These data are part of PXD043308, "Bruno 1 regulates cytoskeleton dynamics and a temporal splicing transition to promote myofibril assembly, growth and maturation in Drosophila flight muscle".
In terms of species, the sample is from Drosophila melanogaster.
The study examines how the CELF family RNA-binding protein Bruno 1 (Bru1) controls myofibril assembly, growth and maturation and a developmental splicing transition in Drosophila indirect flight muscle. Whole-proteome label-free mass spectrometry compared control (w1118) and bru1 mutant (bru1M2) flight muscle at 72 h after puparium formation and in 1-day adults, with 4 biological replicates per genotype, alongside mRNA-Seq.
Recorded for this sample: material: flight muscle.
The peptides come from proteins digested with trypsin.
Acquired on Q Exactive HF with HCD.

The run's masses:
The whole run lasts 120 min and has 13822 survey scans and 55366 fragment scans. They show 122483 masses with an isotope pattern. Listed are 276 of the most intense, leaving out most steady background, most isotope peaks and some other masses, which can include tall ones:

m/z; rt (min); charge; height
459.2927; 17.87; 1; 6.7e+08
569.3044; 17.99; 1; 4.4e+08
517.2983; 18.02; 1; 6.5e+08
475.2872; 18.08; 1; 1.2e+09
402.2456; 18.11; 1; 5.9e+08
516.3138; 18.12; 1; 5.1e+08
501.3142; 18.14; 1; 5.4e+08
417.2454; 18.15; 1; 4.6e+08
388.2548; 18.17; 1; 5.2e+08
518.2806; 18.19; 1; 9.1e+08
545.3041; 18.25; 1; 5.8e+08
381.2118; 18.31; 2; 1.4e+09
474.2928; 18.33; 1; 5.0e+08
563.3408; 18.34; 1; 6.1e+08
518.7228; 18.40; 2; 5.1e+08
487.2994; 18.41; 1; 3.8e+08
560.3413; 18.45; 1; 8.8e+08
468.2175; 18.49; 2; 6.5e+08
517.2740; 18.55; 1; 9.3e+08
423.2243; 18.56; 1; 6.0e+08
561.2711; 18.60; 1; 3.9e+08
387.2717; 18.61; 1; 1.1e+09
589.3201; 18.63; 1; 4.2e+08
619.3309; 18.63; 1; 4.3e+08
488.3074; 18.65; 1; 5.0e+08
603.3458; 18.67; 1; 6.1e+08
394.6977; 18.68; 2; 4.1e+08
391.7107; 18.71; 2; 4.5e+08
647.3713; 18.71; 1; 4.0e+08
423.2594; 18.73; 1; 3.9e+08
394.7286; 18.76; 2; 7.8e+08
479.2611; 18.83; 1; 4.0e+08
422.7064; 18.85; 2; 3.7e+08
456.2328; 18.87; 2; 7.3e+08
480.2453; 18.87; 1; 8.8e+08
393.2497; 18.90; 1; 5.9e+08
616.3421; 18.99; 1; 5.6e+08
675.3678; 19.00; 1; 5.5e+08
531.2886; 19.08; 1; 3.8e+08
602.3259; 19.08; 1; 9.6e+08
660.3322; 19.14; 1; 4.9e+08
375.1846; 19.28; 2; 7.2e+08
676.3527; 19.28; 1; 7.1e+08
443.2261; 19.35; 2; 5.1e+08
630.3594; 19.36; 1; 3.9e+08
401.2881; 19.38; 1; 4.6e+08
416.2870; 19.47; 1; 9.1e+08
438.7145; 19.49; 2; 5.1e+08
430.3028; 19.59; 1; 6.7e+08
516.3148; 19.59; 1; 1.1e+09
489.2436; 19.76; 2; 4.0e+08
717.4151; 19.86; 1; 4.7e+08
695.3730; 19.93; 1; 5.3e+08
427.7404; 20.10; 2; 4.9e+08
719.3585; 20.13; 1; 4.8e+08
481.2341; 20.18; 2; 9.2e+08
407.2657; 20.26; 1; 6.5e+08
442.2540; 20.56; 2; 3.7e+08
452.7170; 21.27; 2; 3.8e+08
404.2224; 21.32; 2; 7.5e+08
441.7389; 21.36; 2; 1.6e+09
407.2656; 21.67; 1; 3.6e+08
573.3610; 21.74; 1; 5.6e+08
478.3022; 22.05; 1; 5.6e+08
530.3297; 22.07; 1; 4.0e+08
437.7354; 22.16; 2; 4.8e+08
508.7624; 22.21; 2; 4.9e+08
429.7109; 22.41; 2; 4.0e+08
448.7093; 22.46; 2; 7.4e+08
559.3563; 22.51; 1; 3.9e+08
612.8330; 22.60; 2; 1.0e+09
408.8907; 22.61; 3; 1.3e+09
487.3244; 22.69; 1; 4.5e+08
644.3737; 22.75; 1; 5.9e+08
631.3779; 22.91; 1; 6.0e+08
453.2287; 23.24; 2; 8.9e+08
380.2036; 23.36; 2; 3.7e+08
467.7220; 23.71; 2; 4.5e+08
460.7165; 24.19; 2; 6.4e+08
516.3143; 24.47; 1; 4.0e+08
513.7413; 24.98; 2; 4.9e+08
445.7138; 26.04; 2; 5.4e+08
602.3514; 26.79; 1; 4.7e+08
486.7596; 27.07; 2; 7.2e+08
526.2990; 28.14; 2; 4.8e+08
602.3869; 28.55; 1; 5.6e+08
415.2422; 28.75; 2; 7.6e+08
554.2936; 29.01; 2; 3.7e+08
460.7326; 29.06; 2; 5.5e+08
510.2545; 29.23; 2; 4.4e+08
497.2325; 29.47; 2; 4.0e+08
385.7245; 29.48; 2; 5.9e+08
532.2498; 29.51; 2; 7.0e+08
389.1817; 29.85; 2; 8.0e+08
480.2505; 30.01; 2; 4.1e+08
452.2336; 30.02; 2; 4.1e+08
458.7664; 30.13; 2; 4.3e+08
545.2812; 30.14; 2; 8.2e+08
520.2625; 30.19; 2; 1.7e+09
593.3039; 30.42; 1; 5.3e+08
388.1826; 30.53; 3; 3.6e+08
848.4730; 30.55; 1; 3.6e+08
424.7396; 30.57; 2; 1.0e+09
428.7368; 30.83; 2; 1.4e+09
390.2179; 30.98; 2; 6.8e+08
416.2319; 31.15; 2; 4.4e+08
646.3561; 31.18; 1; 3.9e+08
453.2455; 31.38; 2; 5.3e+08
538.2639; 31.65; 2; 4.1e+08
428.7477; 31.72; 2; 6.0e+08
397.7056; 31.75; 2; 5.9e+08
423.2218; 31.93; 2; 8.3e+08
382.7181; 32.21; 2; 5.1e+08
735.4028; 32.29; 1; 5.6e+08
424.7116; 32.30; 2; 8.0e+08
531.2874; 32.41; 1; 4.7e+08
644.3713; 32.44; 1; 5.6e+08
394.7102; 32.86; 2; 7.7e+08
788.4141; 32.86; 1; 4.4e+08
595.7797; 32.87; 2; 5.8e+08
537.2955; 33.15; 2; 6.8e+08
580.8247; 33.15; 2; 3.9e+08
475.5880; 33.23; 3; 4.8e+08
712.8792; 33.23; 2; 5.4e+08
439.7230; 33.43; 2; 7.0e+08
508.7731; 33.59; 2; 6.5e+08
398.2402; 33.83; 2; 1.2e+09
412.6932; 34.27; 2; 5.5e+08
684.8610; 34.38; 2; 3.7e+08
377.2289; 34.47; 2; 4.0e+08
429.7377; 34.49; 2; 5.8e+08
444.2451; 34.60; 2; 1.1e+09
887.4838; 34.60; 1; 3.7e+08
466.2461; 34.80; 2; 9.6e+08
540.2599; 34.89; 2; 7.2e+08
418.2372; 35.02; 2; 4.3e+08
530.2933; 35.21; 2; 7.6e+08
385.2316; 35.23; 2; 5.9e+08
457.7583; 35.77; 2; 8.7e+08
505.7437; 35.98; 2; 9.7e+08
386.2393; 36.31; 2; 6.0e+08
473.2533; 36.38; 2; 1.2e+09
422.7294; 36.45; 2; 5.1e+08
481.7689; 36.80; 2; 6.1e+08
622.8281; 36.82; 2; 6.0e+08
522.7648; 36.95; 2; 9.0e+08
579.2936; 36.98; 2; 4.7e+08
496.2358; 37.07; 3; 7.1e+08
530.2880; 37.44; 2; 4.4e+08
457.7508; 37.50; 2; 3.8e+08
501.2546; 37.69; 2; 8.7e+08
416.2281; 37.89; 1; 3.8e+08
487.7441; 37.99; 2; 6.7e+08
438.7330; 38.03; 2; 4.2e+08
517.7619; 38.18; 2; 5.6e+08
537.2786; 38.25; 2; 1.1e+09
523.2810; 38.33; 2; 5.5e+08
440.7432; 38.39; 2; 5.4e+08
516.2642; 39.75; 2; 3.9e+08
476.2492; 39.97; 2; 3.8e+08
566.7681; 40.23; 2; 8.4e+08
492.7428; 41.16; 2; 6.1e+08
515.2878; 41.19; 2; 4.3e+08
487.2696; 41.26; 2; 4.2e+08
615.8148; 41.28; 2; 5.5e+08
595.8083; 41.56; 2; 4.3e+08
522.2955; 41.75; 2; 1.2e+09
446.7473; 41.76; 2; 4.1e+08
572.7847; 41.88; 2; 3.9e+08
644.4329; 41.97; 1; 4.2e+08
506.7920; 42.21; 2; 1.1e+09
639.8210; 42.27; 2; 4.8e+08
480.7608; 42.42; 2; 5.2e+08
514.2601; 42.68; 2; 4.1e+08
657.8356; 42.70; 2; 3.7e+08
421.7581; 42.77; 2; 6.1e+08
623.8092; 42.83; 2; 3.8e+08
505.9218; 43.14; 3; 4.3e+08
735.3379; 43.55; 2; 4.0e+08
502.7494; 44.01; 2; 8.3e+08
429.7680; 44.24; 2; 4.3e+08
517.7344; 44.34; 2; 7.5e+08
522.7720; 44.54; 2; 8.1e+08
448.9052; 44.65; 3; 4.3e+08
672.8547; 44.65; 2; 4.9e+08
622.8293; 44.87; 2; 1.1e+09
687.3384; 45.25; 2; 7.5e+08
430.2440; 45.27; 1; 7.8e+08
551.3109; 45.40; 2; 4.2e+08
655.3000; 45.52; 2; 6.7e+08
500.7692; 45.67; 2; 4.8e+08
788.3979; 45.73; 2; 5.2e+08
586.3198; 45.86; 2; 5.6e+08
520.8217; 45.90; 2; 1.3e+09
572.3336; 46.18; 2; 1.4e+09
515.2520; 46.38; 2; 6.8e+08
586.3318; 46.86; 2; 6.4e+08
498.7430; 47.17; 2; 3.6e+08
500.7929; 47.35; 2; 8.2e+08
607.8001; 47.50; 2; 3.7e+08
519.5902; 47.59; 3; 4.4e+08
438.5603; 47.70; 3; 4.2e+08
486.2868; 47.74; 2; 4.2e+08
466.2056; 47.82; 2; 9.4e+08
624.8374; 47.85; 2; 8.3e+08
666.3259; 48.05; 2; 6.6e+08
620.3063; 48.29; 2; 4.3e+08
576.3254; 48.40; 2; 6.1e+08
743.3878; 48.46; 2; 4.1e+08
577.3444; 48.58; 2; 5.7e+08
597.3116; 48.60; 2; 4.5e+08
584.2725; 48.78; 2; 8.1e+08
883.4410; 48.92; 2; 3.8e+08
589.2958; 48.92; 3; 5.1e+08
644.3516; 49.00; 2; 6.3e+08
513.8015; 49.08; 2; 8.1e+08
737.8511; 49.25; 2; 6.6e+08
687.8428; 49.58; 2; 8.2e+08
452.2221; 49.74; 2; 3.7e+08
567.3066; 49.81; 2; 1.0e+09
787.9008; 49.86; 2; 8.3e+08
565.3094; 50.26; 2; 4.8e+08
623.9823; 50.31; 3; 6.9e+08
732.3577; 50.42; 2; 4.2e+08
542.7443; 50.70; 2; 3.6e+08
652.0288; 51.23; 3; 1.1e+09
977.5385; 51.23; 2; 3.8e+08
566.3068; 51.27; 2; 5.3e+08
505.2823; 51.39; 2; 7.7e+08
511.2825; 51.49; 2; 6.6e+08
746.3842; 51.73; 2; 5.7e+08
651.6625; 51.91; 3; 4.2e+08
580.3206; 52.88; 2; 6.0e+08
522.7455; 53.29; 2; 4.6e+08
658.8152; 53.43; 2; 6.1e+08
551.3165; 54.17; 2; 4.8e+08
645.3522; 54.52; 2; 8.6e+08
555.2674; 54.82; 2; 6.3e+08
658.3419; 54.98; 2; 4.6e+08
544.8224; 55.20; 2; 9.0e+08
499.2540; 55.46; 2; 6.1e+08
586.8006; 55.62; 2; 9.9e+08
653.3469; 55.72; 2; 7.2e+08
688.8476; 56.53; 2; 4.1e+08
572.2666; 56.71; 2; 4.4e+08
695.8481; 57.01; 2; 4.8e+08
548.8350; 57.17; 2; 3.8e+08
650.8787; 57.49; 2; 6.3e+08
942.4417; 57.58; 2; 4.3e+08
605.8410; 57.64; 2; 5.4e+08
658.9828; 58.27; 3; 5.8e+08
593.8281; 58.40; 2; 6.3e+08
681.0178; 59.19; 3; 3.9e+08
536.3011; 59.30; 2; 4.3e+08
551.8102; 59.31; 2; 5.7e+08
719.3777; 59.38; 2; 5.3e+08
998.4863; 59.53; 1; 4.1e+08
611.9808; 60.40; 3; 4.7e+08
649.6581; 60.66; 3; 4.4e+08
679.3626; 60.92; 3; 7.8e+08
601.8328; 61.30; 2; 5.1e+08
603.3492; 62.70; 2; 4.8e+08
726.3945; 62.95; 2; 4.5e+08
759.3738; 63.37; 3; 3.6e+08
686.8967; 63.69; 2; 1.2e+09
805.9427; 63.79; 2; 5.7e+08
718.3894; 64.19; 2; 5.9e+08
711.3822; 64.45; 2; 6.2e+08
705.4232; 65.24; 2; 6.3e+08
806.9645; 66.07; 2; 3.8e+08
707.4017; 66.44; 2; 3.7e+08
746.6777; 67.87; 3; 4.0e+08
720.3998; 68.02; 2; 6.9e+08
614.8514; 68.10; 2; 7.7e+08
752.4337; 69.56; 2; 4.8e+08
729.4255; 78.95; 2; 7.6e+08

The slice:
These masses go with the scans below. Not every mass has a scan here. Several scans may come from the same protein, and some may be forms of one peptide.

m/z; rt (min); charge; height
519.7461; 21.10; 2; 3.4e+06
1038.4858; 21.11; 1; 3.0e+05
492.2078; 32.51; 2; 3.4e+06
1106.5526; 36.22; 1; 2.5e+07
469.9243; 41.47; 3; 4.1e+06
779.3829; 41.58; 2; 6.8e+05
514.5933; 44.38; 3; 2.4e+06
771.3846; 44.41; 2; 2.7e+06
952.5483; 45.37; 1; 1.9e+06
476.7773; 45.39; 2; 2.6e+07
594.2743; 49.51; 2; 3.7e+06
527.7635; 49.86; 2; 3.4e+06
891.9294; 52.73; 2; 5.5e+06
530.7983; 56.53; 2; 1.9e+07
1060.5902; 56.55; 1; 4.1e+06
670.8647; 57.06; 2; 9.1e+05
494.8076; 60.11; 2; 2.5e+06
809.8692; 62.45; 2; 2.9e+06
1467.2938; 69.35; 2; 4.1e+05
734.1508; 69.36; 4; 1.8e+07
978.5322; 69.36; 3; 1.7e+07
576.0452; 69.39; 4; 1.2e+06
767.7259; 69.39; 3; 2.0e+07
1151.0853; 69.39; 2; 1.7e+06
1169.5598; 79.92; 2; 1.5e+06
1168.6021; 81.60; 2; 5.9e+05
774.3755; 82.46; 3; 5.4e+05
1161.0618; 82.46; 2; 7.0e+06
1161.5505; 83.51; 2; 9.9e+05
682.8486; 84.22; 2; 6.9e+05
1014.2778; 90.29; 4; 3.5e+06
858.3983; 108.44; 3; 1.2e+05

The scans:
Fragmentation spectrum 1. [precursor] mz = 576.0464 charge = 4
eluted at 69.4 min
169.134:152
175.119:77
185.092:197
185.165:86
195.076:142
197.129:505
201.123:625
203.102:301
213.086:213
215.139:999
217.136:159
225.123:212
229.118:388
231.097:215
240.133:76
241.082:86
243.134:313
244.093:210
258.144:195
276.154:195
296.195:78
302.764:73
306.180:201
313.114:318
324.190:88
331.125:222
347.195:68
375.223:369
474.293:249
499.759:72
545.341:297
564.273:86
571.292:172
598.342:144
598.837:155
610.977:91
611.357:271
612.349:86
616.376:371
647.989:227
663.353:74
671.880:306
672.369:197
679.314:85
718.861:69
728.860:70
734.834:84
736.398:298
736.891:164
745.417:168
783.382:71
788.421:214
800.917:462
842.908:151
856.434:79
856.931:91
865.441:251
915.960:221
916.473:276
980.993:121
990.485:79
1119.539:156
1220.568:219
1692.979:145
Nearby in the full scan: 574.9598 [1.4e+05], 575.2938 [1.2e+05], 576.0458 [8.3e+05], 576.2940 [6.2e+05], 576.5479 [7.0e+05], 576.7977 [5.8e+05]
Possible identities:
1) ELVETEEEFSRDLLHVVEK, 99%
Protein: Protein Obscurin (Obsc, A8DYP0)
Fragment ions: a2 at 215.139, b2-H2O at 225.123, b2 at 243.134, y2-H2O at 258.144, y2 at 276.154, y5++ at 306.180, b3-H2O at 324.190, y3 at 375.223, y4 at 474.293, y10++ at 598.342, y15+++ at 610.977, y5 at 611.357, y11++ at 671.880, y12++ at 736.398, y13++ at 800.917, y14-H2O++ at 856.434, y14-NH3++ at 856.931, y14++ at 865.441, y15++ at 915.960

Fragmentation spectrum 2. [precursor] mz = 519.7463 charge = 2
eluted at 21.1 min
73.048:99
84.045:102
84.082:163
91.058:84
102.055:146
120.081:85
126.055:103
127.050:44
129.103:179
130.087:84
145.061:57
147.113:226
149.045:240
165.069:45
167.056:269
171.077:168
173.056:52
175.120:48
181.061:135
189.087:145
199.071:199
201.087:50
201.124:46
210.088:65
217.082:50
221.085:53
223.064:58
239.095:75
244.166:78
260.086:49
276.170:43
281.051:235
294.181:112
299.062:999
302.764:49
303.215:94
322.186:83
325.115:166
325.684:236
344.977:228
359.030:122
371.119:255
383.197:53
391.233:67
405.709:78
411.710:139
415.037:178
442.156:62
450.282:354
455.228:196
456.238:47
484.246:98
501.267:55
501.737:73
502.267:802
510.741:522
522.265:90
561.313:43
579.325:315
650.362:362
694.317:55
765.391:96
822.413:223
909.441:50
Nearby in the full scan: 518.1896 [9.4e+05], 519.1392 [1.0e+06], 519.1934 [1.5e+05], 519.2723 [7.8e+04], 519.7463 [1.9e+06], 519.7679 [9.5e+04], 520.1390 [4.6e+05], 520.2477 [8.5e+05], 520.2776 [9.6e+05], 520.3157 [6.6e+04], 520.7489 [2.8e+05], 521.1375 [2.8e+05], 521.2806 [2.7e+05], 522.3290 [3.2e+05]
Possible identities:
1) ESGDAEFRK, 99%
Protein: Protein Obscurin (Obsc, A8DYP0)
Fragment ions: imm(E-H2O) at 84.045, imm(K-NH3) at 84.082, a1 at 102.055, imm(F) at 120.081, int(SG-H2O) at 127.050, y1-H2O at 129.103, y1-NH3 at 130.087, int(SG) at 145.061, y1 at 147.113, int(GD) at 173.056, a2 at 189.087, b2-H2O at 199.071, int(AE) at 201.087, b2 at 217.082, int(SGD) at 260.086, y2 at 303.215, y5++ at 325.684, b4-H2O at 371.119, y6++ at 383.197, y7++ at 411.710, b5-H2O at 442.156, y3 at 450.282, y8++ at 455.228, precursor-H2O++ at 510.741, y4-H2O at 561.313, y4 at 579.325, y5 at 650.362, y6 at 765.391, y7 at 822.413, y8 at 909.441

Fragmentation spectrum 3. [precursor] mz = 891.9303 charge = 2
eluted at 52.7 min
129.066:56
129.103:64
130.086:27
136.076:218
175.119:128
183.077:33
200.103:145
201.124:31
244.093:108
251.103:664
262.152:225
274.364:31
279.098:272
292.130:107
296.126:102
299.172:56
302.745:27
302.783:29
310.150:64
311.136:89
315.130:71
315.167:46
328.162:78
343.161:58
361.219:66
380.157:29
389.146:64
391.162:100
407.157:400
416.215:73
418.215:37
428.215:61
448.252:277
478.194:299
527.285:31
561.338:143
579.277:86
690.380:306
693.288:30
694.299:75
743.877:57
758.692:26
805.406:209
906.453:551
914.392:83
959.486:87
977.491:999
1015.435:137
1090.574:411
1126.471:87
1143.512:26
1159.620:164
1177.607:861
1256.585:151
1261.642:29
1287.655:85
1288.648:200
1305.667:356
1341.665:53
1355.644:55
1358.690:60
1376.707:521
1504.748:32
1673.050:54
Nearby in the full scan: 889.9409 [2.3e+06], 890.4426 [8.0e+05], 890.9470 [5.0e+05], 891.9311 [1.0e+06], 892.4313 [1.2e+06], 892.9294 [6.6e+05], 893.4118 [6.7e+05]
Possible identities:
1) DYQAQSLATDEISVSR, 99%
Protein: Protein Obscurin (Obsc, A8DYP0)
Fragment ions: imm(Y) at 136.076, y1 at 175.119, int(QA) at 200.103, int(SL) at 201.124, a2 at 251.103, y2 at 262.152, b2 at 279.098, int(YQ) at 292.130, int(QAQ) at 328.162, y3 at 361.219, b3-H2O at 389.146, b3 at 407.157, y4 at 448.252, b4 at 478.194, y5 at 561.338, y6 at 690.380, b6 at 693.288, y14-H2O++ at 743.877, y7 at 805.406, y8 at 906.453, y9-H2O at 959.486, y9 at 977.491, y10 at 1090.574, y11 at 1177.607, y12-H2O at 1287.655, y12-NH3 at 1288.648, y12 at 1305.667, y13-H2O at 1358.690, y13 at 1376.707

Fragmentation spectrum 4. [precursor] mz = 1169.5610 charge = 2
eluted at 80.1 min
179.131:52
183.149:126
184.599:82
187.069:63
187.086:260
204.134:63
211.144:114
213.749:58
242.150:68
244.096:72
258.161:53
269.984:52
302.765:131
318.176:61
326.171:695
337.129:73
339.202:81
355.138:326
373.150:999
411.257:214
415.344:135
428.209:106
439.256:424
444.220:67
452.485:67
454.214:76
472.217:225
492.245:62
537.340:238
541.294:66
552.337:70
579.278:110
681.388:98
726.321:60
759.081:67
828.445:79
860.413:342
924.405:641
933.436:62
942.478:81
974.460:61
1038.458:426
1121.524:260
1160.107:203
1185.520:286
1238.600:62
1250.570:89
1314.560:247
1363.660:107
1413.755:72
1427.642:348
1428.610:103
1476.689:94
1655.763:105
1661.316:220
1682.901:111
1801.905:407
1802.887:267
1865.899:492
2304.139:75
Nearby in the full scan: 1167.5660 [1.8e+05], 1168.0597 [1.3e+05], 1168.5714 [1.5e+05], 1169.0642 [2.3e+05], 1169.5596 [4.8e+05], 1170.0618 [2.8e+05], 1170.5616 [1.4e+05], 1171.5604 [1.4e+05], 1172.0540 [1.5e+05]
Possible identities:
1) EGWVPIDILEFNPTM(+15.99)SSSNGK at M+1, 99%
Protein: Protein Obscurin (Obsc, A8DYP0)
Fragment ions: int(PI-CO) at 183.149, b2 at 187.069, y2 at 204.134, int(PI) at 211.144, y3 at 318.176, int(PID) at 326.171, b3-H2O at 355.138, b3 at 373.150, int(PIDI) at 439.256, b4-H2O at 454.214, b4 at 472.217, y5 at 492.245, int(PIDIL) at 552.337, y6 at 579.278, y7 at 726.321, y9-CH4SO at 860.413, y9 at 924.405, y17++ at 933.436, y18-NH3++ at 974.460, y10 at 1038.458, y11-CH4SO at 1121.524, y11 at 1185.520, y12-CH4SO at 1250.570, y12 at 1314.560, y13 at 1427.642, y15 at 1655.763, y17-CH4SO at 1801.905, y17 at 1865.899

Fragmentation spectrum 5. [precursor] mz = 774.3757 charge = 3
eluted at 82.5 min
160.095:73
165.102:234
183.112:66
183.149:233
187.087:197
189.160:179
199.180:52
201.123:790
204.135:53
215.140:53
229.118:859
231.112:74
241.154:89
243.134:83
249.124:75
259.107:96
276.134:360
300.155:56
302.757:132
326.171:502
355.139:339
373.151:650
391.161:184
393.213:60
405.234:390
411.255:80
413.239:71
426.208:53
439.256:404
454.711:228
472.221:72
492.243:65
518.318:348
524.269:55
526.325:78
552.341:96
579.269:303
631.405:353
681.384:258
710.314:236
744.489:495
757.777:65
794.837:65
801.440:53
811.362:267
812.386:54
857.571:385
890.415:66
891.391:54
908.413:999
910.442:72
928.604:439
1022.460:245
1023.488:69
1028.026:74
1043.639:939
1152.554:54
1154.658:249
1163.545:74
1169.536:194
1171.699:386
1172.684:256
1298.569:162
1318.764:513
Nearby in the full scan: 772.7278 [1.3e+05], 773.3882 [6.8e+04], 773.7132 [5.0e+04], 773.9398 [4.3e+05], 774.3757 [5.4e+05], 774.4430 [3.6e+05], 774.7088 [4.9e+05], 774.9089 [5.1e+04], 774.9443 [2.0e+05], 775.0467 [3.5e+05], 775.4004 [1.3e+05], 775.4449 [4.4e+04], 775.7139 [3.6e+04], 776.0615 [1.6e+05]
Possible identities:
1) EGWVPIDILEFNPTMSSSNGK, 99%
Protein: Protein Obscurin (Obsc, A8DYP0)
Fragment ions: y2 at 204.135, int(PID) at 326.171, b3-H2O at 355.139, b3 at 373.151, int(EFN) at 391.161, int(PIDI) at 439.256, y9++ at 454.711, b4 at 472.221, y5 at 492.243, int(PIDIL) at 552.341, y6 at 579.269, int(PIDILE) at 681.384, y7 at 710.314, y8 at 811.362, y9-H2O at 890.415, y9-NH3 at 891.391, y9 at 908.413, y10 at 1022.460, y11 at 1169.536, y12 at 1298.569

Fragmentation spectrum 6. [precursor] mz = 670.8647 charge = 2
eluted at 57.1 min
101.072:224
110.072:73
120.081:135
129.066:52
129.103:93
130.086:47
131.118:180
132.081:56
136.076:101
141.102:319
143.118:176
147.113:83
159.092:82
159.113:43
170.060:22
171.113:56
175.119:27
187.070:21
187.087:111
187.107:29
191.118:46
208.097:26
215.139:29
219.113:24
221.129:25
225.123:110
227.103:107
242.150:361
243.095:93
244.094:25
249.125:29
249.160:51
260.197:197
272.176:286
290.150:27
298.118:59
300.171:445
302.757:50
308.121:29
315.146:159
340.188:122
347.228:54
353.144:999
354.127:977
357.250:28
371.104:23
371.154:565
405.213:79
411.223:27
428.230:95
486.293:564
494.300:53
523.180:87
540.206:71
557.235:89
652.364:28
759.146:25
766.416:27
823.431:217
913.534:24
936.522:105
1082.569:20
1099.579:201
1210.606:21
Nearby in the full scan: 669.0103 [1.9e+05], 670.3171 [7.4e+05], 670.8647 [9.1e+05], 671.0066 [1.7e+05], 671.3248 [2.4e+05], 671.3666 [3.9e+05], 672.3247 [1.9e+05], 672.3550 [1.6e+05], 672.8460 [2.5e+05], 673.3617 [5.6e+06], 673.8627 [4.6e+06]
Possible identities:
1) LQYLGNGTFSIK, 99%
Protein: NADH-cytochrome b5 reductase (Dmel\CG5946, X2JGK6)
Fragment ions: imm(Q) at 101.072, imm(F) at 120.081, y1-H2O at 129.103, y1-NH3 at 130.086, imm(Y) at 136.076, y1 at 147.113, b2-NH3 at 225.123, b2 at 242.150, y2 at 260.197, y3 at 347.228, b3 at 405.213, y4 at 494.300, y6 at 652.364, y7 at 766.416, y8 at 823.431, y9 at 936.522, y10-NH3 at 1082.569, y10 at 1099.579, y11-NH3 at 1210.606

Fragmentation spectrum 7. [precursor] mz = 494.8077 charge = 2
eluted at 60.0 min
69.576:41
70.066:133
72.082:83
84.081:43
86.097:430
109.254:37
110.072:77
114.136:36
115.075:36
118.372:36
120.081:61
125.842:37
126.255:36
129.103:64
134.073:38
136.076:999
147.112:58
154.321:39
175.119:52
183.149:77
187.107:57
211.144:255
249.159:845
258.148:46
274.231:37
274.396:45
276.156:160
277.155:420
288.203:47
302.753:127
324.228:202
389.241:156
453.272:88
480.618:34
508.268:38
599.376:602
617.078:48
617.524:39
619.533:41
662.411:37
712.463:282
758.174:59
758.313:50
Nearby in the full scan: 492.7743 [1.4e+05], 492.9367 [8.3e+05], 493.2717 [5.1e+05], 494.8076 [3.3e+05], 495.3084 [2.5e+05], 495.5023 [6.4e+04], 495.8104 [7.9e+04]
Possible identities:
1) YLLPLIEK, 99%
Protein: NADH-cytochrome b5 reductase (Dmel\CG5946, X2JGK6)
Fragment ions: imm(P) at 70.066, imm(K-NH3) at 84.081, imm(L/I) at 86.097, y1-H2O at 129.103, imm(Y) at 136.076, y1 at 147.112, int(LP-CO) at 183.149, int(LP) at 211.144, a2 at 249.159, y2-H2O at 258.148, y2 at 276.156, b2 at 277.155, int(LLP) at 324.228, y3 at 389.241, int(PLIE) at 453.272, y5 at 599.376, y6 at 712.463

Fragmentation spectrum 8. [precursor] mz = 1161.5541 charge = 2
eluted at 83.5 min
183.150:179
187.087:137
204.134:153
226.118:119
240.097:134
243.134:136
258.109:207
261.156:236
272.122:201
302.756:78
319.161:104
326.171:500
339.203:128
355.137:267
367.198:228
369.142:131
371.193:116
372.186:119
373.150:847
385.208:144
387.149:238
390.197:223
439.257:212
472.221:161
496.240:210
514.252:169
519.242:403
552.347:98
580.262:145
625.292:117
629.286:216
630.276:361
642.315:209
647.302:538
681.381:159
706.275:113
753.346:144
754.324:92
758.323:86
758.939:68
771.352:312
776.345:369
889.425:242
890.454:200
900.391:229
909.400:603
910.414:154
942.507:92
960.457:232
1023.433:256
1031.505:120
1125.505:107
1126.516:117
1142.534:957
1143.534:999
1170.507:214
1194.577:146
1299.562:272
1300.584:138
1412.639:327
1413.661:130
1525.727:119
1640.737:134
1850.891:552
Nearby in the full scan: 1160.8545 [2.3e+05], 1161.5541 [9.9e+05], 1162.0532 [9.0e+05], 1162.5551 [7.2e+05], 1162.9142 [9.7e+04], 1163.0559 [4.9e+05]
Compared with scan 5, the neutral mass is about 0.99 Da heavier. The peaks in common include that scan's b3, b4 and y2. Moved by the same mass: that scan's y6 to 580.262, y9 to 909.400, y10 to 1023.433, y11 to 1170.507, y12 to 1299.562.
Possible identities:
1) EGWVPIDILEFNPTMSSSN(+0.98)GK, 99%
Protein: Protein Obscurin (Obsc, A8DYP0)
Fragment ions: y2 at 204.134, y3 at 319.161, int(PID) at 326.171, b3-H2O at 355.137, b3 at 373.150, int(PIDI) at 439.257, b4 at 472.221, y6 at 580.262, int(PIDILE) at 681.381, y9 at 909.400, y10 at 1023.433, y11 at 1170.507, y12 at 1299.562, y13 at 1412.639, y14 at 1525.727, y15 at 1640.737, y17 at 1850.891

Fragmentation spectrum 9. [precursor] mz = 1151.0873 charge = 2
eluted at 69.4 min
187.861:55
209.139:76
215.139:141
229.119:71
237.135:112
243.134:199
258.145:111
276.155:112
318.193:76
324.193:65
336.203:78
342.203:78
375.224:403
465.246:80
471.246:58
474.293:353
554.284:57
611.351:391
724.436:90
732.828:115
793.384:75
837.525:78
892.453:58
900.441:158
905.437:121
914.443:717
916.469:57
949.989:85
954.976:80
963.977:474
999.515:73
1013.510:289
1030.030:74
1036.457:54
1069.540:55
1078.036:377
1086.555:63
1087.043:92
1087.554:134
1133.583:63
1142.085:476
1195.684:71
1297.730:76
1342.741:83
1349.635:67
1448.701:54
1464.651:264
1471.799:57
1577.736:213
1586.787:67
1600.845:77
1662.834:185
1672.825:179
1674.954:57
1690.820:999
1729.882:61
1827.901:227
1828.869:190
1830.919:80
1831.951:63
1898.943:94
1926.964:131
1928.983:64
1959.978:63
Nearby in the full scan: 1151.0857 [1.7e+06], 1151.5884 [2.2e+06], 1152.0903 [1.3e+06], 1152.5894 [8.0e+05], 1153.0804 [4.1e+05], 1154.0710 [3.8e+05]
The same neutral mass as scan 1, in a different charge state and at about the same time. Shared peaks include scan 1's b2, y2, y3, y4 and y5.
Possible identities:
1) ELVETEEEFSRDLLHVVEK, 99%
Protein: Protein Obscurin (Obsc, A8DYP0)
Fragment ions: int(HV-CO) at 209.139, a2 at 215.139, int(VE) at 229.119, int(HV) at 237.135, b2 at 243.134, y2-H2O at 258.145, y2 at 276.155, b3-H2O at 324.193, int(HVV) at 336.203, b3 at 342.203, y3 at 375.224, int(HVVE) at 465.246, b4 at 471.246, y4 at 474.293, b5-H2O at 554.284, y5 at 611.351, y6 at 724.436, b12++ at 732.828, y7 at 837.525, b15-H2O++ at 905.437, b15++ at 914.443, b16-H2O++ at 954.976, b16++ at 963.977, b17++ at 1013.510, y17++ at 1030.030, b18++ at 1078.036, y18++ at 1086.555, precursor-H2O++ at 1142.085, y10 at 1195.684, y11 at 1342.741, b11 at 1349.635, b12 at 1464.651, y12 at 1471.799, b13 at 1577.736, y13 at 1600.845, a14 at 1662.834, b14-H2O at 1672.825, b14 at 1690.820, y14 at 1729.882, b15 at 1827.901, y15 at 1830.919, a16 at 1898.943, b16 at 1926.964, y16 at 1959.978

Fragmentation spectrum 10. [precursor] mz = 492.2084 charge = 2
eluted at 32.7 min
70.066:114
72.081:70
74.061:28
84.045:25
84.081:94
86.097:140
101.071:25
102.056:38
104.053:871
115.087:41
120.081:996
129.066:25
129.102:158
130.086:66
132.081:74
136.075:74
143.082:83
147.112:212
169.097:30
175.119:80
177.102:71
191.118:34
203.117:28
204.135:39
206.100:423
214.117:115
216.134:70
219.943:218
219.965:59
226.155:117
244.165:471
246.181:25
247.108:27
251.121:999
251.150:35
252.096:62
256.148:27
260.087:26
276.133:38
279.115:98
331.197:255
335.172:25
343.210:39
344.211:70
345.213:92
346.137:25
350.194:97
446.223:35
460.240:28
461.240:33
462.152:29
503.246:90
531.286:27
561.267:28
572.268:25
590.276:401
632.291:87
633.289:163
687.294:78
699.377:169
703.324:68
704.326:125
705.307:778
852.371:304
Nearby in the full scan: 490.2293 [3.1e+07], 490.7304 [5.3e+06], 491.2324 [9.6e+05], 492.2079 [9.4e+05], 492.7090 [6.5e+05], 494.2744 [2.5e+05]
Possible identities:
1) MFDSGDSPK, 90%
Protein: Protein Obscurin (Obsc, A8DYP0)
Fragment ions: imm(P) at 70.066, imm(K-NH3) at 84.081, imm(M) at 104.053, imm(F) at 120.081, y1-H2O at 129.102, y1-NH3 at 130.086, y1 at 147.112, y2-H2O at 226.155, y2 at 244.165, a2 at 251.121, int(DSG) at 260.087, b2 at 279.115, y3 at 331.197, y4 at 446.223, y5 at 503.246, y6-H2O at 572.268, y6 at 590.276, y7-H2O at 687.294, y7 at 705.307, y8 at 852.371

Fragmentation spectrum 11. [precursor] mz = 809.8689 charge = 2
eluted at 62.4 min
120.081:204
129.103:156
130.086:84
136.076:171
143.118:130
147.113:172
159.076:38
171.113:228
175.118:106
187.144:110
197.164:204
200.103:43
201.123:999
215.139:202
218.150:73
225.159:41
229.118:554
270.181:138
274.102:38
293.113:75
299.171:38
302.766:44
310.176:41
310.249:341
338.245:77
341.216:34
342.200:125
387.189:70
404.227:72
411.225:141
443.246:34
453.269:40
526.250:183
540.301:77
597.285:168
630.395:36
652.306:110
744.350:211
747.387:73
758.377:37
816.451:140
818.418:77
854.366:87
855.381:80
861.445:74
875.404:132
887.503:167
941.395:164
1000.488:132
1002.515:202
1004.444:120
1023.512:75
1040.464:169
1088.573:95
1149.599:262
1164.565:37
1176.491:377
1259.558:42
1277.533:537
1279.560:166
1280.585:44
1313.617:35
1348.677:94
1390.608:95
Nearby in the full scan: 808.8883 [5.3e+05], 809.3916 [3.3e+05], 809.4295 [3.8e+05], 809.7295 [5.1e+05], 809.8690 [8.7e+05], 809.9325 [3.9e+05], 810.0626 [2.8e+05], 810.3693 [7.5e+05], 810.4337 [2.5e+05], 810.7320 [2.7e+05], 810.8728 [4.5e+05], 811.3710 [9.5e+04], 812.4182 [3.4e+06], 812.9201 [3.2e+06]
Possible identities:
1) DIITGDEMFADTYK, 99%
Protein: Translationally-controlled tumor protein homolog (Tctp, Q9VGS2)
Fragment ions: imm(F) at 120.081, y1-H2O at 129.103, y1-NH3 at 130.086, imm(Y) at 136.076, y1 at 147.113, int(TG) at 159.076, int(IT-CO) at 187.144, a2 at 201.123, int(IT) at 215.139, b2 at 229.118, int(TGD) at 274.102, y2 at 310.176, b3 at 342.200, int(ITGD) at 387.189, y3 at 411.225, b4 at 443.246, y4 at 526.250, y5 at 597.285, b7 at 744.350, y7 at 875.404, y8 at 1004.444, y10 at 1176.491, y11 at 1277.533, y12 at 1390.608
Probable second peptide in the scan: AVVAQFDAGELITQR (2+), giving b2 at 171.113, y1 at 175.118, b3 at 270.181, b4 at 341.216, y3 at 404.227, y5 at 630.395, y9 at 1002.515, y12 at 1348.677

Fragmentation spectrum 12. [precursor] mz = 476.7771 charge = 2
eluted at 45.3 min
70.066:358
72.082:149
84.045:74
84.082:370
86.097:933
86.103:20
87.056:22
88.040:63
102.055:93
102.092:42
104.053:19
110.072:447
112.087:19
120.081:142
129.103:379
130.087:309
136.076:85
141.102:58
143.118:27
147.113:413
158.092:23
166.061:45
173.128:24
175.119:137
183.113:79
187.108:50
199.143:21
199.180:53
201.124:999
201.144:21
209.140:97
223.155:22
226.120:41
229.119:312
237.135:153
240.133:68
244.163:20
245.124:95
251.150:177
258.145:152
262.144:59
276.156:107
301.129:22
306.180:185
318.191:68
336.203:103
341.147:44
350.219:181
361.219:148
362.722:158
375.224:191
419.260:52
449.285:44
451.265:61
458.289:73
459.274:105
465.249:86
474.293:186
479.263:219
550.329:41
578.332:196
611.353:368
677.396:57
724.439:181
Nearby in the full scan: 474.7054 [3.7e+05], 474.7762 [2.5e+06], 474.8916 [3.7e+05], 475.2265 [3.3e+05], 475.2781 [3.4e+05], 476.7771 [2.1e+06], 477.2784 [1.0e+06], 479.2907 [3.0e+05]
Against scan 1, this peptide measures about 1348.62 Da lighter. The peaks in common include scan 1's y2, y3, y4, y5 and y5++.
Possible identities:
1) DLLHVVEK, 99%
Protein: Protein Obscurin (Obsc, A8DYP0)
Fragment ions: imm(V) at 72.082, imm(E-H2O) at 84.045, imm(K-NH3) at 84.082, imm(L/I) at 86.097, a1 at 88.040, imm(E) at 102.055, imm(H) at 110.072, y1-H2O at 129.103, y1-NH3 at 130.087, y1 at 147.113, int(VV) at 199.143, a2 at 201.124, int(HV-CO) at 209.140, int(LH-CO) at 223.155, b2 at 229.119, int(HV) at 237.135, b4++ at 240.133, int(LH) at 251.150, y2-H2O at 258.145, y2 at 276.156, y5++ at 306.180, int(HVV) at 336.203, int(LHV) at 350.219, y6++ at 362.722, y3 at 375.224, y7++ at 419.260, int(LHVV) at 449.285, a4 at 451.265, int(HVVE) at 465.249, y4 at 474.293, b4 at 479.263, b5 at 578.332, y5 at 611.353, b6 at 677.396, y6 at 724.439

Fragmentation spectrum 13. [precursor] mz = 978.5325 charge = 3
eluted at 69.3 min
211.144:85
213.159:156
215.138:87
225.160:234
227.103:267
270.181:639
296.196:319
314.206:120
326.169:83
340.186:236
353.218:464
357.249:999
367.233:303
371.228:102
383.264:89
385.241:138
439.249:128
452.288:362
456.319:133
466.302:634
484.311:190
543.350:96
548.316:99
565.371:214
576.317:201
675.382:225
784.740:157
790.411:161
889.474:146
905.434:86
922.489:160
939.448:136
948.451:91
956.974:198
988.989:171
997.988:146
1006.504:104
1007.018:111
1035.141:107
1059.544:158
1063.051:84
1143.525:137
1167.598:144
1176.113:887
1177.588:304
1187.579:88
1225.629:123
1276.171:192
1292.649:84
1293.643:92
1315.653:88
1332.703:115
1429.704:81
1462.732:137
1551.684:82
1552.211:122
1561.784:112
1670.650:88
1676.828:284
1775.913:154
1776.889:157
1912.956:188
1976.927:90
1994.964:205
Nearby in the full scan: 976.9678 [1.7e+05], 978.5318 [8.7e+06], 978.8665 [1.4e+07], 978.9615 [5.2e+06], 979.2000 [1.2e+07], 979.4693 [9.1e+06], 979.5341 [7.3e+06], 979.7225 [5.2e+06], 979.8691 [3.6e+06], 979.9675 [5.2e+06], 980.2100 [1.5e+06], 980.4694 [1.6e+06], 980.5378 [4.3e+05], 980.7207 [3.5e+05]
Possible identities:
1) VAVLTVPEIVHVDVFQQHSYESVPLK, 99%
Protein: a variant or close relative of Protein Obscurin (Obsc, A8DYP0)
Fragment ions: int(PL) at 211.144, int(VL) at 213.159, int(LT) at 215.138, int(PE) at 227.103, b3 at 270.181, int(VLT-H2O) at 296.196, int(VLT) at 314.206, int(VPE) at 326.169, int(PEI) at 340.186, y3 at 357.249, b4 at 383.264, int(AVLT) at 385.241, y4 at 456.319, b5-H2O at 466.302, b5 at 484.311, y5 at 543.350, b6-H2O at 565.371, int(PEIVH) at 576.317, int(PEIVHV) at 675.382, y8 at 922.489, y16-NH3++ at 948.451, y16++ at 956.974, y17-NH3++ at 997.988, y17++ at 1006.504, y9 at 1059.544, y18++ at 1063.051, y20-NH3++ at 1167.598, y20++ at 1176.113, y21++ at 1225.629, y22++ at 1276.171, y11 at 1315.653, y23++ at 1332.703, y12 at 1462.732, y13 at 1561.784, y14 at 1676.828, y15 at 1775.913, y16 at 1912.956, y17-NH3 at 1994.964

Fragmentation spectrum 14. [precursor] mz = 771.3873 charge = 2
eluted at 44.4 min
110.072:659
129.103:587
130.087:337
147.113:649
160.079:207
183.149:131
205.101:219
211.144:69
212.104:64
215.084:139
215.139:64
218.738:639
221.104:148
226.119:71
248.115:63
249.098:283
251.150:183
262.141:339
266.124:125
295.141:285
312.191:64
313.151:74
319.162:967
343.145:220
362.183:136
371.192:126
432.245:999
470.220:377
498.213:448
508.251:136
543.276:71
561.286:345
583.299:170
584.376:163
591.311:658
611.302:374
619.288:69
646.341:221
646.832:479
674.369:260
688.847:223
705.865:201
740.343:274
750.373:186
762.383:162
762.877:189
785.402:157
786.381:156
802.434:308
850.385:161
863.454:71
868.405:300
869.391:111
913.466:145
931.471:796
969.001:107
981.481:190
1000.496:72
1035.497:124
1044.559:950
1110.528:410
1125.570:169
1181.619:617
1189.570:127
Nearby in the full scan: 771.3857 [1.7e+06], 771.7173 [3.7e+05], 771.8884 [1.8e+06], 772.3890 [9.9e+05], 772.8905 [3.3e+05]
Possible identities:
1) MTQHLEQLELGDK, 99%
Protein: NADH-cytochrome b5 reductase (Dmel\CG5946, X2JGK6)
Fragment ions: imm(H) at 110.072, y1-H2O at 129.103, y1-NH3 at 130.087, y1 at 147.113, a2 at 205.101, b2-H2O at 215.084, int(HL) at 251.150, y2 at 262.141, int(QH) at 266.124, y3 at 319.162, b3-H2O at 343.145, int(LEQ) at 371.192, y4 at 432.245, a4 at 470.220, b4 at 498.213, int(QHLE) at 508.251, y5-H2O at 543.276, y5 at 561.286, a5 at 583.299, y10++ at 591.311, b5 at 611.302, y11-H2O++ at 646.341, y11-NH3++ at 646.832, y6 at 674.369, y12++ at 705.865, b6 at 740.343, precursor-H2O++ at 762.383, precursor-NH3++ at 762.877, y7-NH3 at 785.402, y7 at 802.434, b7-H2O at 850.385, b7 at 868.405, y8-H2O at 913.466, y8 at 931.471, b8 at 981.481, y9 at 1044.559, b9 at 1110.528, y10 at 1181.619

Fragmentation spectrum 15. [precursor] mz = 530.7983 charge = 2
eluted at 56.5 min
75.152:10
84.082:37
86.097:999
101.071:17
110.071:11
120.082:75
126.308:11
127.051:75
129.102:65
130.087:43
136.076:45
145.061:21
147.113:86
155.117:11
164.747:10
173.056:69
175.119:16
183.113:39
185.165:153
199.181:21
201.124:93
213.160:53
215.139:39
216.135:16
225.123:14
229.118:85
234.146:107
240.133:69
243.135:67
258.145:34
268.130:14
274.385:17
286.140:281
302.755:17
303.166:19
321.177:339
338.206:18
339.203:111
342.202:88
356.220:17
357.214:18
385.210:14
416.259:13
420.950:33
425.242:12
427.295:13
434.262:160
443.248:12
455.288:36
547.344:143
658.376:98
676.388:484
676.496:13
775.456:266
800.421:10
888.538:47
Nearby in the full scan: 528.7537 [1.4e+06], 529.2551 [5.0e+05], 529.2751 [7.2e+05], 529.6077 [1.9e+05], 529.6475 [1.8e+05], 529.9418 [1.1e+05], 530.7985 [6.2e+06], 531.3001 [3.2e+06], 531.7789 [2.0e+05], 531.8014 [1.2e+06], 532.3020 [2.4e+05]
Possible identities:
1) GDLVELISSK, 99%
Protein: Protein Obscurin (Obsc, A8DYP0)
Fragment ions: imm(K-NH3) at 84.082, imm(L/I) at 86.097, y1-H2O at 129.102, y1-NH3 at 130.087, a2 at 145.061, y1 at 147.113, b2 at 173.056, int(IS-H2O) at 183.113, int(LV-CO) at 185.165, int(IS) at 201.124, int(LV) at 213.160, int(EL-CO) at 215.139, y2-H2O at 216.135, int(EL-H2O) at 225.123, int(DL) at 229.118, y2 at 234.146, int(EL) at 243.135, a3 at 258.145, b3-H2O at 268.130, b3 at 286.140, y3-H2O at 303.166, y3 at 321.177, int(ELI-H2O) at 338.206, int(LVE) at 342.202, int(ELI) at 356.220, a4 at 357.214, b4 at 385.210, y4 at 434.262, int(ELIS) at 443.248, int(LVEL) at 455.288, y5 at 547.344, y6-H2O at 658.376, y6 at 676.388, y7 at 775.456, y8 at 888.538

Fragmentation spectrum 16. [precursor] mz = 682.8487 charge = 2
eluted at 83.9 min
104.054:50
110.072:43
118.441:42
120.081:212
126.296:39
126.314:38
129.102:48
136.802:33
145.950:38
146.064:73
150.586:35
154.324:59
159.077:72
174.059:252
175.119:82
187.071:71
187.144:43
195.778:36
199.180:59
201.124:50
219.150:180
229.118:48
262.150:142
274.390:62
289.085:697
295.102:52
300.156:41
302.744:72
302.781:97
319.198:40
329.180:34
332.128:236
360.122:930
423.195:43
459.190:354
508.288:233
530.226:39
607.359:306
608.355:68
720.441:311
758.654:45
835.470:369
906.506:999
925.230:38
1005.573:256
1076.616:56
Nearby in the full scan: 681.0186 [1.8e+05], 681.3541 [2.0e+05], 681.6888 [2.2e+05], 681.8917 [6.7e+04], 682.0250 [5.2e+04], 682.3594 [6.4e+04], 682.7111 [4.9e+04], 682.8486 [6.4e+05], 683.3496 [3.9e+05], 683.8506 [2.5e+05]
Possible identities:
1) (+42.01)-MDAVADIVFVSR, 99%
Protein: Protein Obscurin (Obsc, A8DYP0)
Fragment ions: imm(M) at 104.054, imm(F) at 120.081, a1 at 146.064, int(DA-CO) at 159.077, b1 at 174.059, y1 at 175.119, int(DA) at 187.071, int(DI-CO) at 201.124, int(DI) at 229.118, y2 at 262.150, b2 at 289.085, int(ADI) at 300.156, a3 at 332.128, b3 at 360.122, b4 at 459.190, y4 at 508.288, b5 at 530.226, y5 at 607.359, y6 at 720.441, y7 at 835.470, y8 at 906.506, y9 at 1005.573, y10 at 1076.616

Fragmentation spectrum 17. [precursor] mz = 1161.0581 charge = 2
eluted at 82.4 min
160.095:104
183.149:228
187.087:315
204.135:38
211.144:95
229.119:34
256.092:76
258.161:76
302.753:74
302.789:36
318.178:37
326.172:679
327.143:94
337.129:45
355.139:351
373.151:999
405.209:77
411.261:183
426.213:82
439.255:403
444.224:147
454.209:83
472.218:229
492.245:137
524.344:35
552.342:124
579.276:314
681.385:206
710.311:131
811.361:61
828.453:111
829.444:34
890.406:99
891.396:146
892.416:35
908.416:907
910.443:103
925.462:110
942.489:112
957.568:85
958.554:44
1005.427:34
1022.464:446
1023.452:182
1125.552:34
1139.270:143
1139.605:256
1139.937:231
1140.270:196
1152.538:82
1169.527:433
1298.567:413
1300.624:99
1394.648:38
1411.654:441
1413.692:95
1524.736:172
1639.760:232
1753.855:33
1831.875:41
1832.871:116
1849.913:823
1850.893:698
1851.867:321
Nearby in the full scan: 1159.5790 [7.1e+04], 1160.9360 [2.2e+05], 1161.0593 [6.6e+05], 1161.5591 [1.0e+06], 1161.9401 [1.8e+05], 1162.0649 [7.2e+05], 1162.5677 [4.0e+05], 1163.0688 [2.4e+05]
The same neutral mass as scan 5, at another charge and at about the same time. The peaks in common include that scan's y5, y6, y7, y8, y9, y10, y11 and y12.
Possible identities:
1) EGWVPIDILEFNPTMSSSNGK, 99%
Protein: Protein Obscurin (Obsc, A8DYP0)
Fragment ions: int(PI-CO) at 183.149, y2 at 204.135, int(PI) at 211.144, int(ID) at 229.119, y3 at 318.178, int(PID) at 326.172, b3-H2O at 355.139, b3 at 373.151, y4 at 405.209, int(PIDI) at 439.255, a4 at 444.224, b4-H2O at 454.209, b4 at 472.218, y5 at 492.245, int(PIDIL) at 552.342, y6 at 579.276, int(PIDILE) at 681.385, y7 at 710.311, y8 at 811.361, y9-H2O at 890.406, y9-NH3 at 891.396, y9 at 908.416, y17++ at 925.462, y10-NH3 at 1005.427, y10 at 1022.464, precursor-NH3++ at 1152.538, y11 at 1169.527, y12 at 1298.567, y13-NH3 at 1394.648, y13 at 1411.654, b12 at 1413.692, y14 at 1524.736, y15 at 1639.760, y17-H2O at 1831.875, y17-NH3 at 1832.871, y17 at 1849.913

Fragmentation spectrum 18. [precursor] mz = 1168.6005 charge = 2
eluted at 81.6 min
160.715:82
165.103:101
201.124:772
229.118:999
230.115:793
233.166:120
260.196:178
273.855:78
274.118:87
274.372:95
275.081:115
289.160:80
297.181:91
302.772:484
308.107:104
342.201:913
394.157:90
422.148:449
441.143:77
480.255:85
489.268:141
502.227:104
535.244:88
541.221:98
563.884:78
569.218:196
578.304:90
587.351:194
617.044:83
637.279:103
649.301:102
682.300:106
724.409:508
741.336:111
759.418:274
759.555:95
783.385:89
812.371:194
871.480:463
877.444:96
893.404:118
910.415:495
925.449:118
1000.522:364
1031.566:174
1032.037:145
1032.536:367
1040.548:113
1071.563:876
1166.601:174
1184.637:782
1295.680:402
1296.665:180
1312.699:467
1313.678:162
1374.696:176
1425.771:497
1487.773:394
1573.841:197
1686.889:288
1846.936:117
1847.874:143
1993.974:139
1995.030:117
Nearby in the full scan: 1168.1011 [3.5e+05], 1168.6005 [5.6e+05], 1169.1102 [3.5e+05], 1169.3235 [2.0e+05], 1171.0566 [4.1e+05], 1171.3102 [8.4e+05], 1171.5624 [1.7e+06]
Possible identities:
1) DIIFC(+57.02)NFLQIAEFHNNVLK at M+1, 99%
Protein: Protein Obscurin (Obsc, A8DYP0)
Fragment ions: a2 at 201.124, b2 at 229.118, y2 at 260.196, int(C(+57.02)N) at 275.081, int(FC(+57.02)) at 308.107, b3 at 342.201, int(FC(+57.02)N) at 422.148, b4 at 489.268, int(FC(+57.02)NF) at 569.218, y5 at 587.351, b5 at 649.301, y6 at 724.409, y7 at 871.480, b7 at 910.415, y8 at 1000.522, y9 at 1071.563, y10 at 1184.637, y11-NH3 at 1295.680, y11 at 1312.699, y12 at 1425.771, y14 at 1686.889, y15 at 1846.936, y16 at 1993.974

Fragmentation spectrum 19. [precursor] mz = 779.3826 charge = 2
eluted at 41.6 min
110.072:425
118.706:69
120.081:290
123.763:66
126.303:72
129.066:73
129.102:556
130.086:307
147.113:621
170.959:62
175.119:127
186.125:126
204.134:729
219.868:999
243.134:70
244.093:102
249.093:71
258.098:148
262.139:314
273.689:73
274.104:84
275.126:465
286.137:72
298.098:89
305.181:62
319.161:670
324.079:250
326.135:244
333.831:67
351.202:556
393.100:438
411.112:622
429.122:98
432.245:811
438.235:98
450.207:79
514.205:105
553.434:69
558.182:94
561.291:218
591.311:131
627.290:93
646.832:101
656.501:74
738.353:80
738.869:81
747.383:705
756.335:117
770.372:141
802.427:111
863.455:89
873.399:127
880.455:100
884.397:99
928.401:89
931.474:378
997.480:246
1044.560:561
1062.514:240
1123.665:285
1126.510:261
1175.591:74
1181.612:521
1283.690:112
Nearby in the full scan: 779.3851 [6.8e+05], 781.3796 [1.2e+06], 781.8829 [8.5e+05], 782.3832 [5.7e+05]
Compared with scan 14, this peptide measures about 15.99 Da heavier. The peaks in common include scan 14's y3, y4, y5, y7, y8, y9, y10 and y10++. Moved by the same mass: that scan's b4 to 514.205, b5 to 627.290, b6 to 756.335, b7 to 884.397, b8 to 997.480.
Possible identities:
1) M(+15.99)TQHLEQLELGDK, 99%
Protein: NADH-cytochrome b5 reductase (Dmel\CG5946, X2JGK6)
Fragment ions: imm(H) at 110.072, y1-H2O at 129.102, y1-NH3 at 130.086, y1 at 147.113, int(LE) at 243.134, b2 at 249.093, y2 at 262.139, y3 at 319.161, y4 at 432.245, b4-CH4SO at 450.207, b4 at 514.205, y5 at 561.291, y10++ at 591.311, b5 at 627.290, y11-NH3++ at 646.832, precursor-CH4SO++ at 747.383, b6 at 756.335, precursor-H2O++ at 770.372, y7 at 802.427, b7 at 884.397, y8 at 931.474, b8 at 997.480, y9 at 1044.560, b9 at 1126.510, y10 at 1181.612

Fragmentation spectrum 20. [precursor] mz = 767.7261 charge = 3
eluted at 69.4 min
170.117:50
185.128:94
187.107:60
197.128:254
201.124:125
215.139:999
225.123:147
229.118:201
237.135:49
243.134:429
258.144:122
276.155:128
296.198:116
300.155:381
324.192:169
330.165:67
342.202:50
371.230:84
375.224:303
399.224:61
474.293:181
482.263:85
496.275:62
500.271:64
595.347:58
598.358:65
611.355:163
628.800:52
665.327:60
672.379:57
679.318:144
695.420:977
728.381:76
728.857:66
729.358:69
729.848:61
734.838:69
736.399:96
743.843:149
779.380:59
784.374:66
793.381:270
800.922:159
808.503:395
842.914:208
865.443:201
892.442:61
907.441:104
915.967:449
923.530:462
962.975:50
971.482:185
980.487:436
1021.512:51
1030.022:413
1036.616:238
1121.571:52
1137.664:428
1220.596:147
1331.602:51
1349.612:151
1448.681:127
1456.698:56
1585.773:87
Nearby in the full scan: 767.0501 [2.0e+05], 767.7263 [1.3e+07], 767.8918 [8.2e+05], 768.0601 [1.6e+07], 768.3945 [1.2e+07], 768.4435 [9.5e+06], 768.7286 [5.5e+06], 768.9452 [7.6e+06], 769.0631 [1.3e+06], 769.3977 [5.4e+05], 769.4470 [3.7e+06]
Same neutral mass as scan 1, in a different charge state and at about the same time. Recurring here: scan 1's y2, y3, y4, y5, y12++, y13++, y14++ and y15++.
Possible identities:
1) ELVETEEEFSRDLLHVVEK, 99%
Protein: Protein Obscurin (Obsc, A8DYP0)
Fragment ions: int(VE-CO) at 201.124, a2 at 215.139, b2-H2O at 225.123, int(VE) at 229.118, int(HV) at 237.135, b2 at 243.134, y2-H2O at 258.144, y2 at 276.155, b3-H2O at 324.192, int(VET) at 330.165, b3 at 342.202, y3 at 375.224, y4 at 474.293, y5 at 611.355, y12++ at 736.399, y13++ at 800.922, y14++ at 865.443, y15++ at 915.967, y16-H2O++ at 971.482, y16++ at 980.487, y17-NH3++ at 1021.512, y17++ at 1030.022, b11-H2O at 1331.602, b11 at 1349.612
Probable second peptide in the scan: ALDVTIDLPPLGGVR (2+), giving b2 at 185.128, b3 at 300.155, b4 at 399.224, b5 at 500.271, y7 at 695.420, b7 at 728.381, y8 at 808.503, y9 at 923.530, y10 at 1036.616, y11 at 1137.664

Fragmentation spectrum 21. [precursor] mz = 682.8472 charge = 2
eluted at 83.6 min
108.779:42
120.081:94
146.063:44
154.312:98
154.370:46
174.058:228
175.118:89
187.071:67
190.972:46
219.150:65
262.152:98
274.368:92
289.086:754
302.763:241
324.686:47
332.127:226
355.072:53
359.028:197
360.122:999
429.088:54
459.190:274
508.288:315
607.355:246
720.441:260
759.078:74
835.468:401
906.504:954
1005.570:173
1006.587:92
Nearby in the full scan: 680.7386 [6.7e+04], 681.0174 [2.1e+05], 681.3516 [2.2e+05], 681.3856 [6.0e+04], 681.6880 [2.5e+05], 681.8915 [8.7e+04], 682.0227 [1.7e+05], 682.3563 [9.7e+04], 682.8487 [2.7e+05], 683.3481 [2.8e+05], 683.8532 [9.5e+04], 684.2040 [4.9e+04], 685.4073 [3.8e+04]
Same precursor as scan 16 and at about the same time. The peaks in common include that scan's y1, y2, y4, y5, y6, y7, y8 and y9.
Possible identities:
1) (+42.01)-MDAVADIVFVSR, 99%
Protein: Protein Obscurin (Obsc, A8DYP0)
Fragment ions: imm(F) at 120.081, a1 at 146.063, b1 at 174.058, y1 at 175.118, int(DA) at 187.071, y2 at 262.152, b2 at 289.086, a3 at 332.127, b3 at 360.122, b4 at 459.190, y4 at 508.288, y5 at 607.355, y6 at 720.441, y7 at 835.468, y8 at 906.504, y9 at 1005.570

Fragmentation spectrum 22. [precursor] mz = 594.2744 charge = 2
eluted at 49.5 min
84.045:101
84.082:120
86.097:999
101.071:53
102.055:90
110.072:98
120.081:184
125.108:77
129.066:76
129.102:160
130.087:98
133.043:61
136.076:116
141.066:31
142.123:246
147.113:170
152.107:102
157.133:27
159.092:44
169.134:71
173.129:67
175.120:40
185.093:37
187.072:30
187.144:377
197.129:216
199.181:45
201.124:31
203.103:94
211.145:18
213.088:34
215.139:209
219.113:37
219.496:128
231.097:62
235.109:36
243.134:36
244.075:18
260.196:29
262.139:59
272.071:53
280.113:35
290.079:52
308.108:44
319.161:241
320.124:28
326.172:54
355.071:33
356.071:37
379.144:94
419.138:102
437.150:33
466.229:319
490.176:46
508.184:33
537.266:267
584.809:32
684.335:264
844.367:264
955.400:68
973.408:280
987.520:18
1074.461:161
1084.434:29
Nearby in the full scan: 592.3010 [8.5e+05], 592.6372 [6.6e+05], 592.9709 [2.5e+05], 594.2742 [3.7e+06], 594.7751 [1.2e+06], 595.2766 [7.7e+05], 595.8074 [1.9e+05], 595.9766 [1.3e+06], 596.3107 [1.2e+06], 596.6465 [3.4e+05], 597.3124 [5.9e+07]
Possible identities:
1) LTEC(+57.02)FAFGDK, 99%
Protein: Translationally-controlled tumor protein homolog (Tctp, Q9VGS2)
Fragment ions: imm(E-H2O) at 84.045, imm(K-NH3) at 84.082, imm(L/I) at 86.097, imm(E) at 102.055, imm(F) at 120.081, y1-H2O at 129.102, y1-NH3 at 130.087, imm(C(cam)) at 133.043, y1 at 147.113, a2 at 187.144, b2-H2O at 197.129, int(TE-CO) at 203.103, int(TE-H2O) at 213.088, b2 at 215.139, int(FA) at 219.113, int(TE) at 231.097, y2 at 262.139, int(EC(+57.02)-H2O) at 272.071, int(C(+57.02)F-CO) at 280.113, int(EC(+57.02)) at 290.079, int(C(+57.02)F) at 308.108, y3 at 319.161, int(FGD) at 320.124, b3-H2O at 326.172, int(C(+57.02)FA) at 379.144, int(EC(+57.02)F-H2O) at 419.138, int(EC(+57.02)F) at 437.150, y4 at 466.229, int(EC(+57.02)FA) at 508.184, y5 at 537.266, y6 at 684.335, y7 at 844.367, y8-H2O at 955.400, y8 at 973.408, y9 at 1074.461

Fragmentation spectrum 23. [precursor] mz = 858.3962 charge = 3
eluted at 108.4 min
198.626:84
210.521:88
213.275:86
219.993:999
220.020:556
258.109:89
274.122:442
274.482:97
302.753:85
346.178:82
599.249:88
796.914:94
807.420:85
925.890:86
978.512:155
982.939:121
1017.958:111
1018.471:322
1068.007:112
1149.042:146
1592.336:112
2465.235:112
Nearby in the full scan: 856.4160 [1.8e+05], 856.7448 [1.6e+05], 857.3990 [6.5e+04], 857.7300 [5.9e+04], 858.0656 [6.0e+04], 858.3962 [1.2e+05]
Possible identities: not identified

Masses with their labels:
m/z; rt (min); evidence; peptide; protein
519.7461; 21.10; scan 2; ESGDAEFRK; Obsc
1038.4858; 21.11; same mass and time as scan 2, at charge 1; ESGDAEFRK; Obsc
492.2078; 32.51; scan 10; MFDSGDSPK; Obsc
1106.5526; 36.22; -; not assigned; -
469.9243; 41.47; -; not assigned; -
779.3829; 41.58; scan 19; M(+15.99)TQHLEQLELGDK; NADH-cytochrome b5 reductase (X2JGK6)
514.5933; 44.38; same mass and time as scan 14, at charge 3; MTQHLEQLELGDK; NADH-cytochrome b5 reductase (X2JGK6)
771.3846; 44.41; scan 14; MTQHLEQLELGDK; NADH-cytochrome b5 reductase (X2JGK6)
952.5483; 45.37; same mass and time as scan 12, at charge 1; DLLHVVEK; Obsc
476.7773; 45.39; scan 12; DLLHVVEK; Obsc
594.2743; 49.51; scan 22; LTEC(+57.02)FAFGDK; Tctp
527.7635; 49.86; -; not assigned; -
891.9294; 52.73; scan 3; DYQAQSLATDEISVSR; Obsc
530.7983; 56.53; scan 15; GDLVELISSK; Obsc
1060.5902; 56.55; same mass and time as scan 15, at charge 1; GDLVELISSK; Obsc
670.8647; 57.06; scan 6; LQYLGNGTFSIK; NADH-cytochrome b5 reductase (X2JGK6)
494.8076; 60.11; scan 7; YLLPLIEK; NADH-cytochrome b5 reductase (X2JGK6)
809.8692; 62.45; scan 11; DIITGDEMFADTYK; Tctp
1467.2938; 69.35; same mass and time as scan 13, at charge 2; VAVLTVPEIVHVDVFQQHSYESVPLK; a variant or close relative of Obsc
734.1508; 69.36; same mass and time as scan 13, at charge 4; VAVLTVPEIVHVDVFQQHSYESVPLK; a variant or close relative of Obsc
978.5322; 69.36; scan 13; VAVLTVPEIVHVDVFQQHSYESVPLK; a variant or close relative of Obsc
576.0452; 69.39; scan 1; ELVETEEEFSRDLLHVVEK; Obsc
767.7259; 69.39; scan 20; ELVETEEEFSRDLLHVVEK; Obsc
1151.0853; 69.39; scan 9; ELVETEEEFSRDLLHVVEK; Obsc
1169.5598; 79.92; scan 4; EGWVPIDILEFNPTM(+15.99)SSSNGK at M+1; Obsc
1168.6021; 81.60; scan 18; DIIFC(+57.02)NFLQIAEFHNNVLK at M+1; Obsc
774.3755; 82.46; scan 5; EGWVPIDILEFNPTMSSSNGK; Obsc
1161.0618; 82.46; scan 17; EGWVPIDILEFNPTMSSSNGK; Obsc
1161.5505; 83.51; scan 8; EGWVPIDILEFNPTMSSSN(+0.98)GK; Obsc
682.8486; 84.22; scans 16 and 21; (+42.01)-MDAVADIVFVSR; Obsc
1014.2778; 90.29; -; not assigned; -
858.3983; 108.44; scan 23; not assigned; -

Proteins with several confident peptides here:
- Scans 1, 2, 3, 4, 5, 8, 9, 10, 12, 13, 15, 16, 17, 18, 20 and 21: 10 peptides of Protein Obscurin (Obsc, A8DYP0) or of its close relatives.
- Scans 6, 7, 14 and 19: 3 peptides of NADH-cytochrome b5 reductase (Dmel\CG5946, X2JGK6). These scans cover residues 57-64, 141-153 and 163-174 of its 330 residues.
- Scans 11 and 22: 2 peptides of Translationally-controlled tumor protein homolog (Tctp, Q9VGS2). These scans cover residues 6-19 and 74-83 of its 172 residues.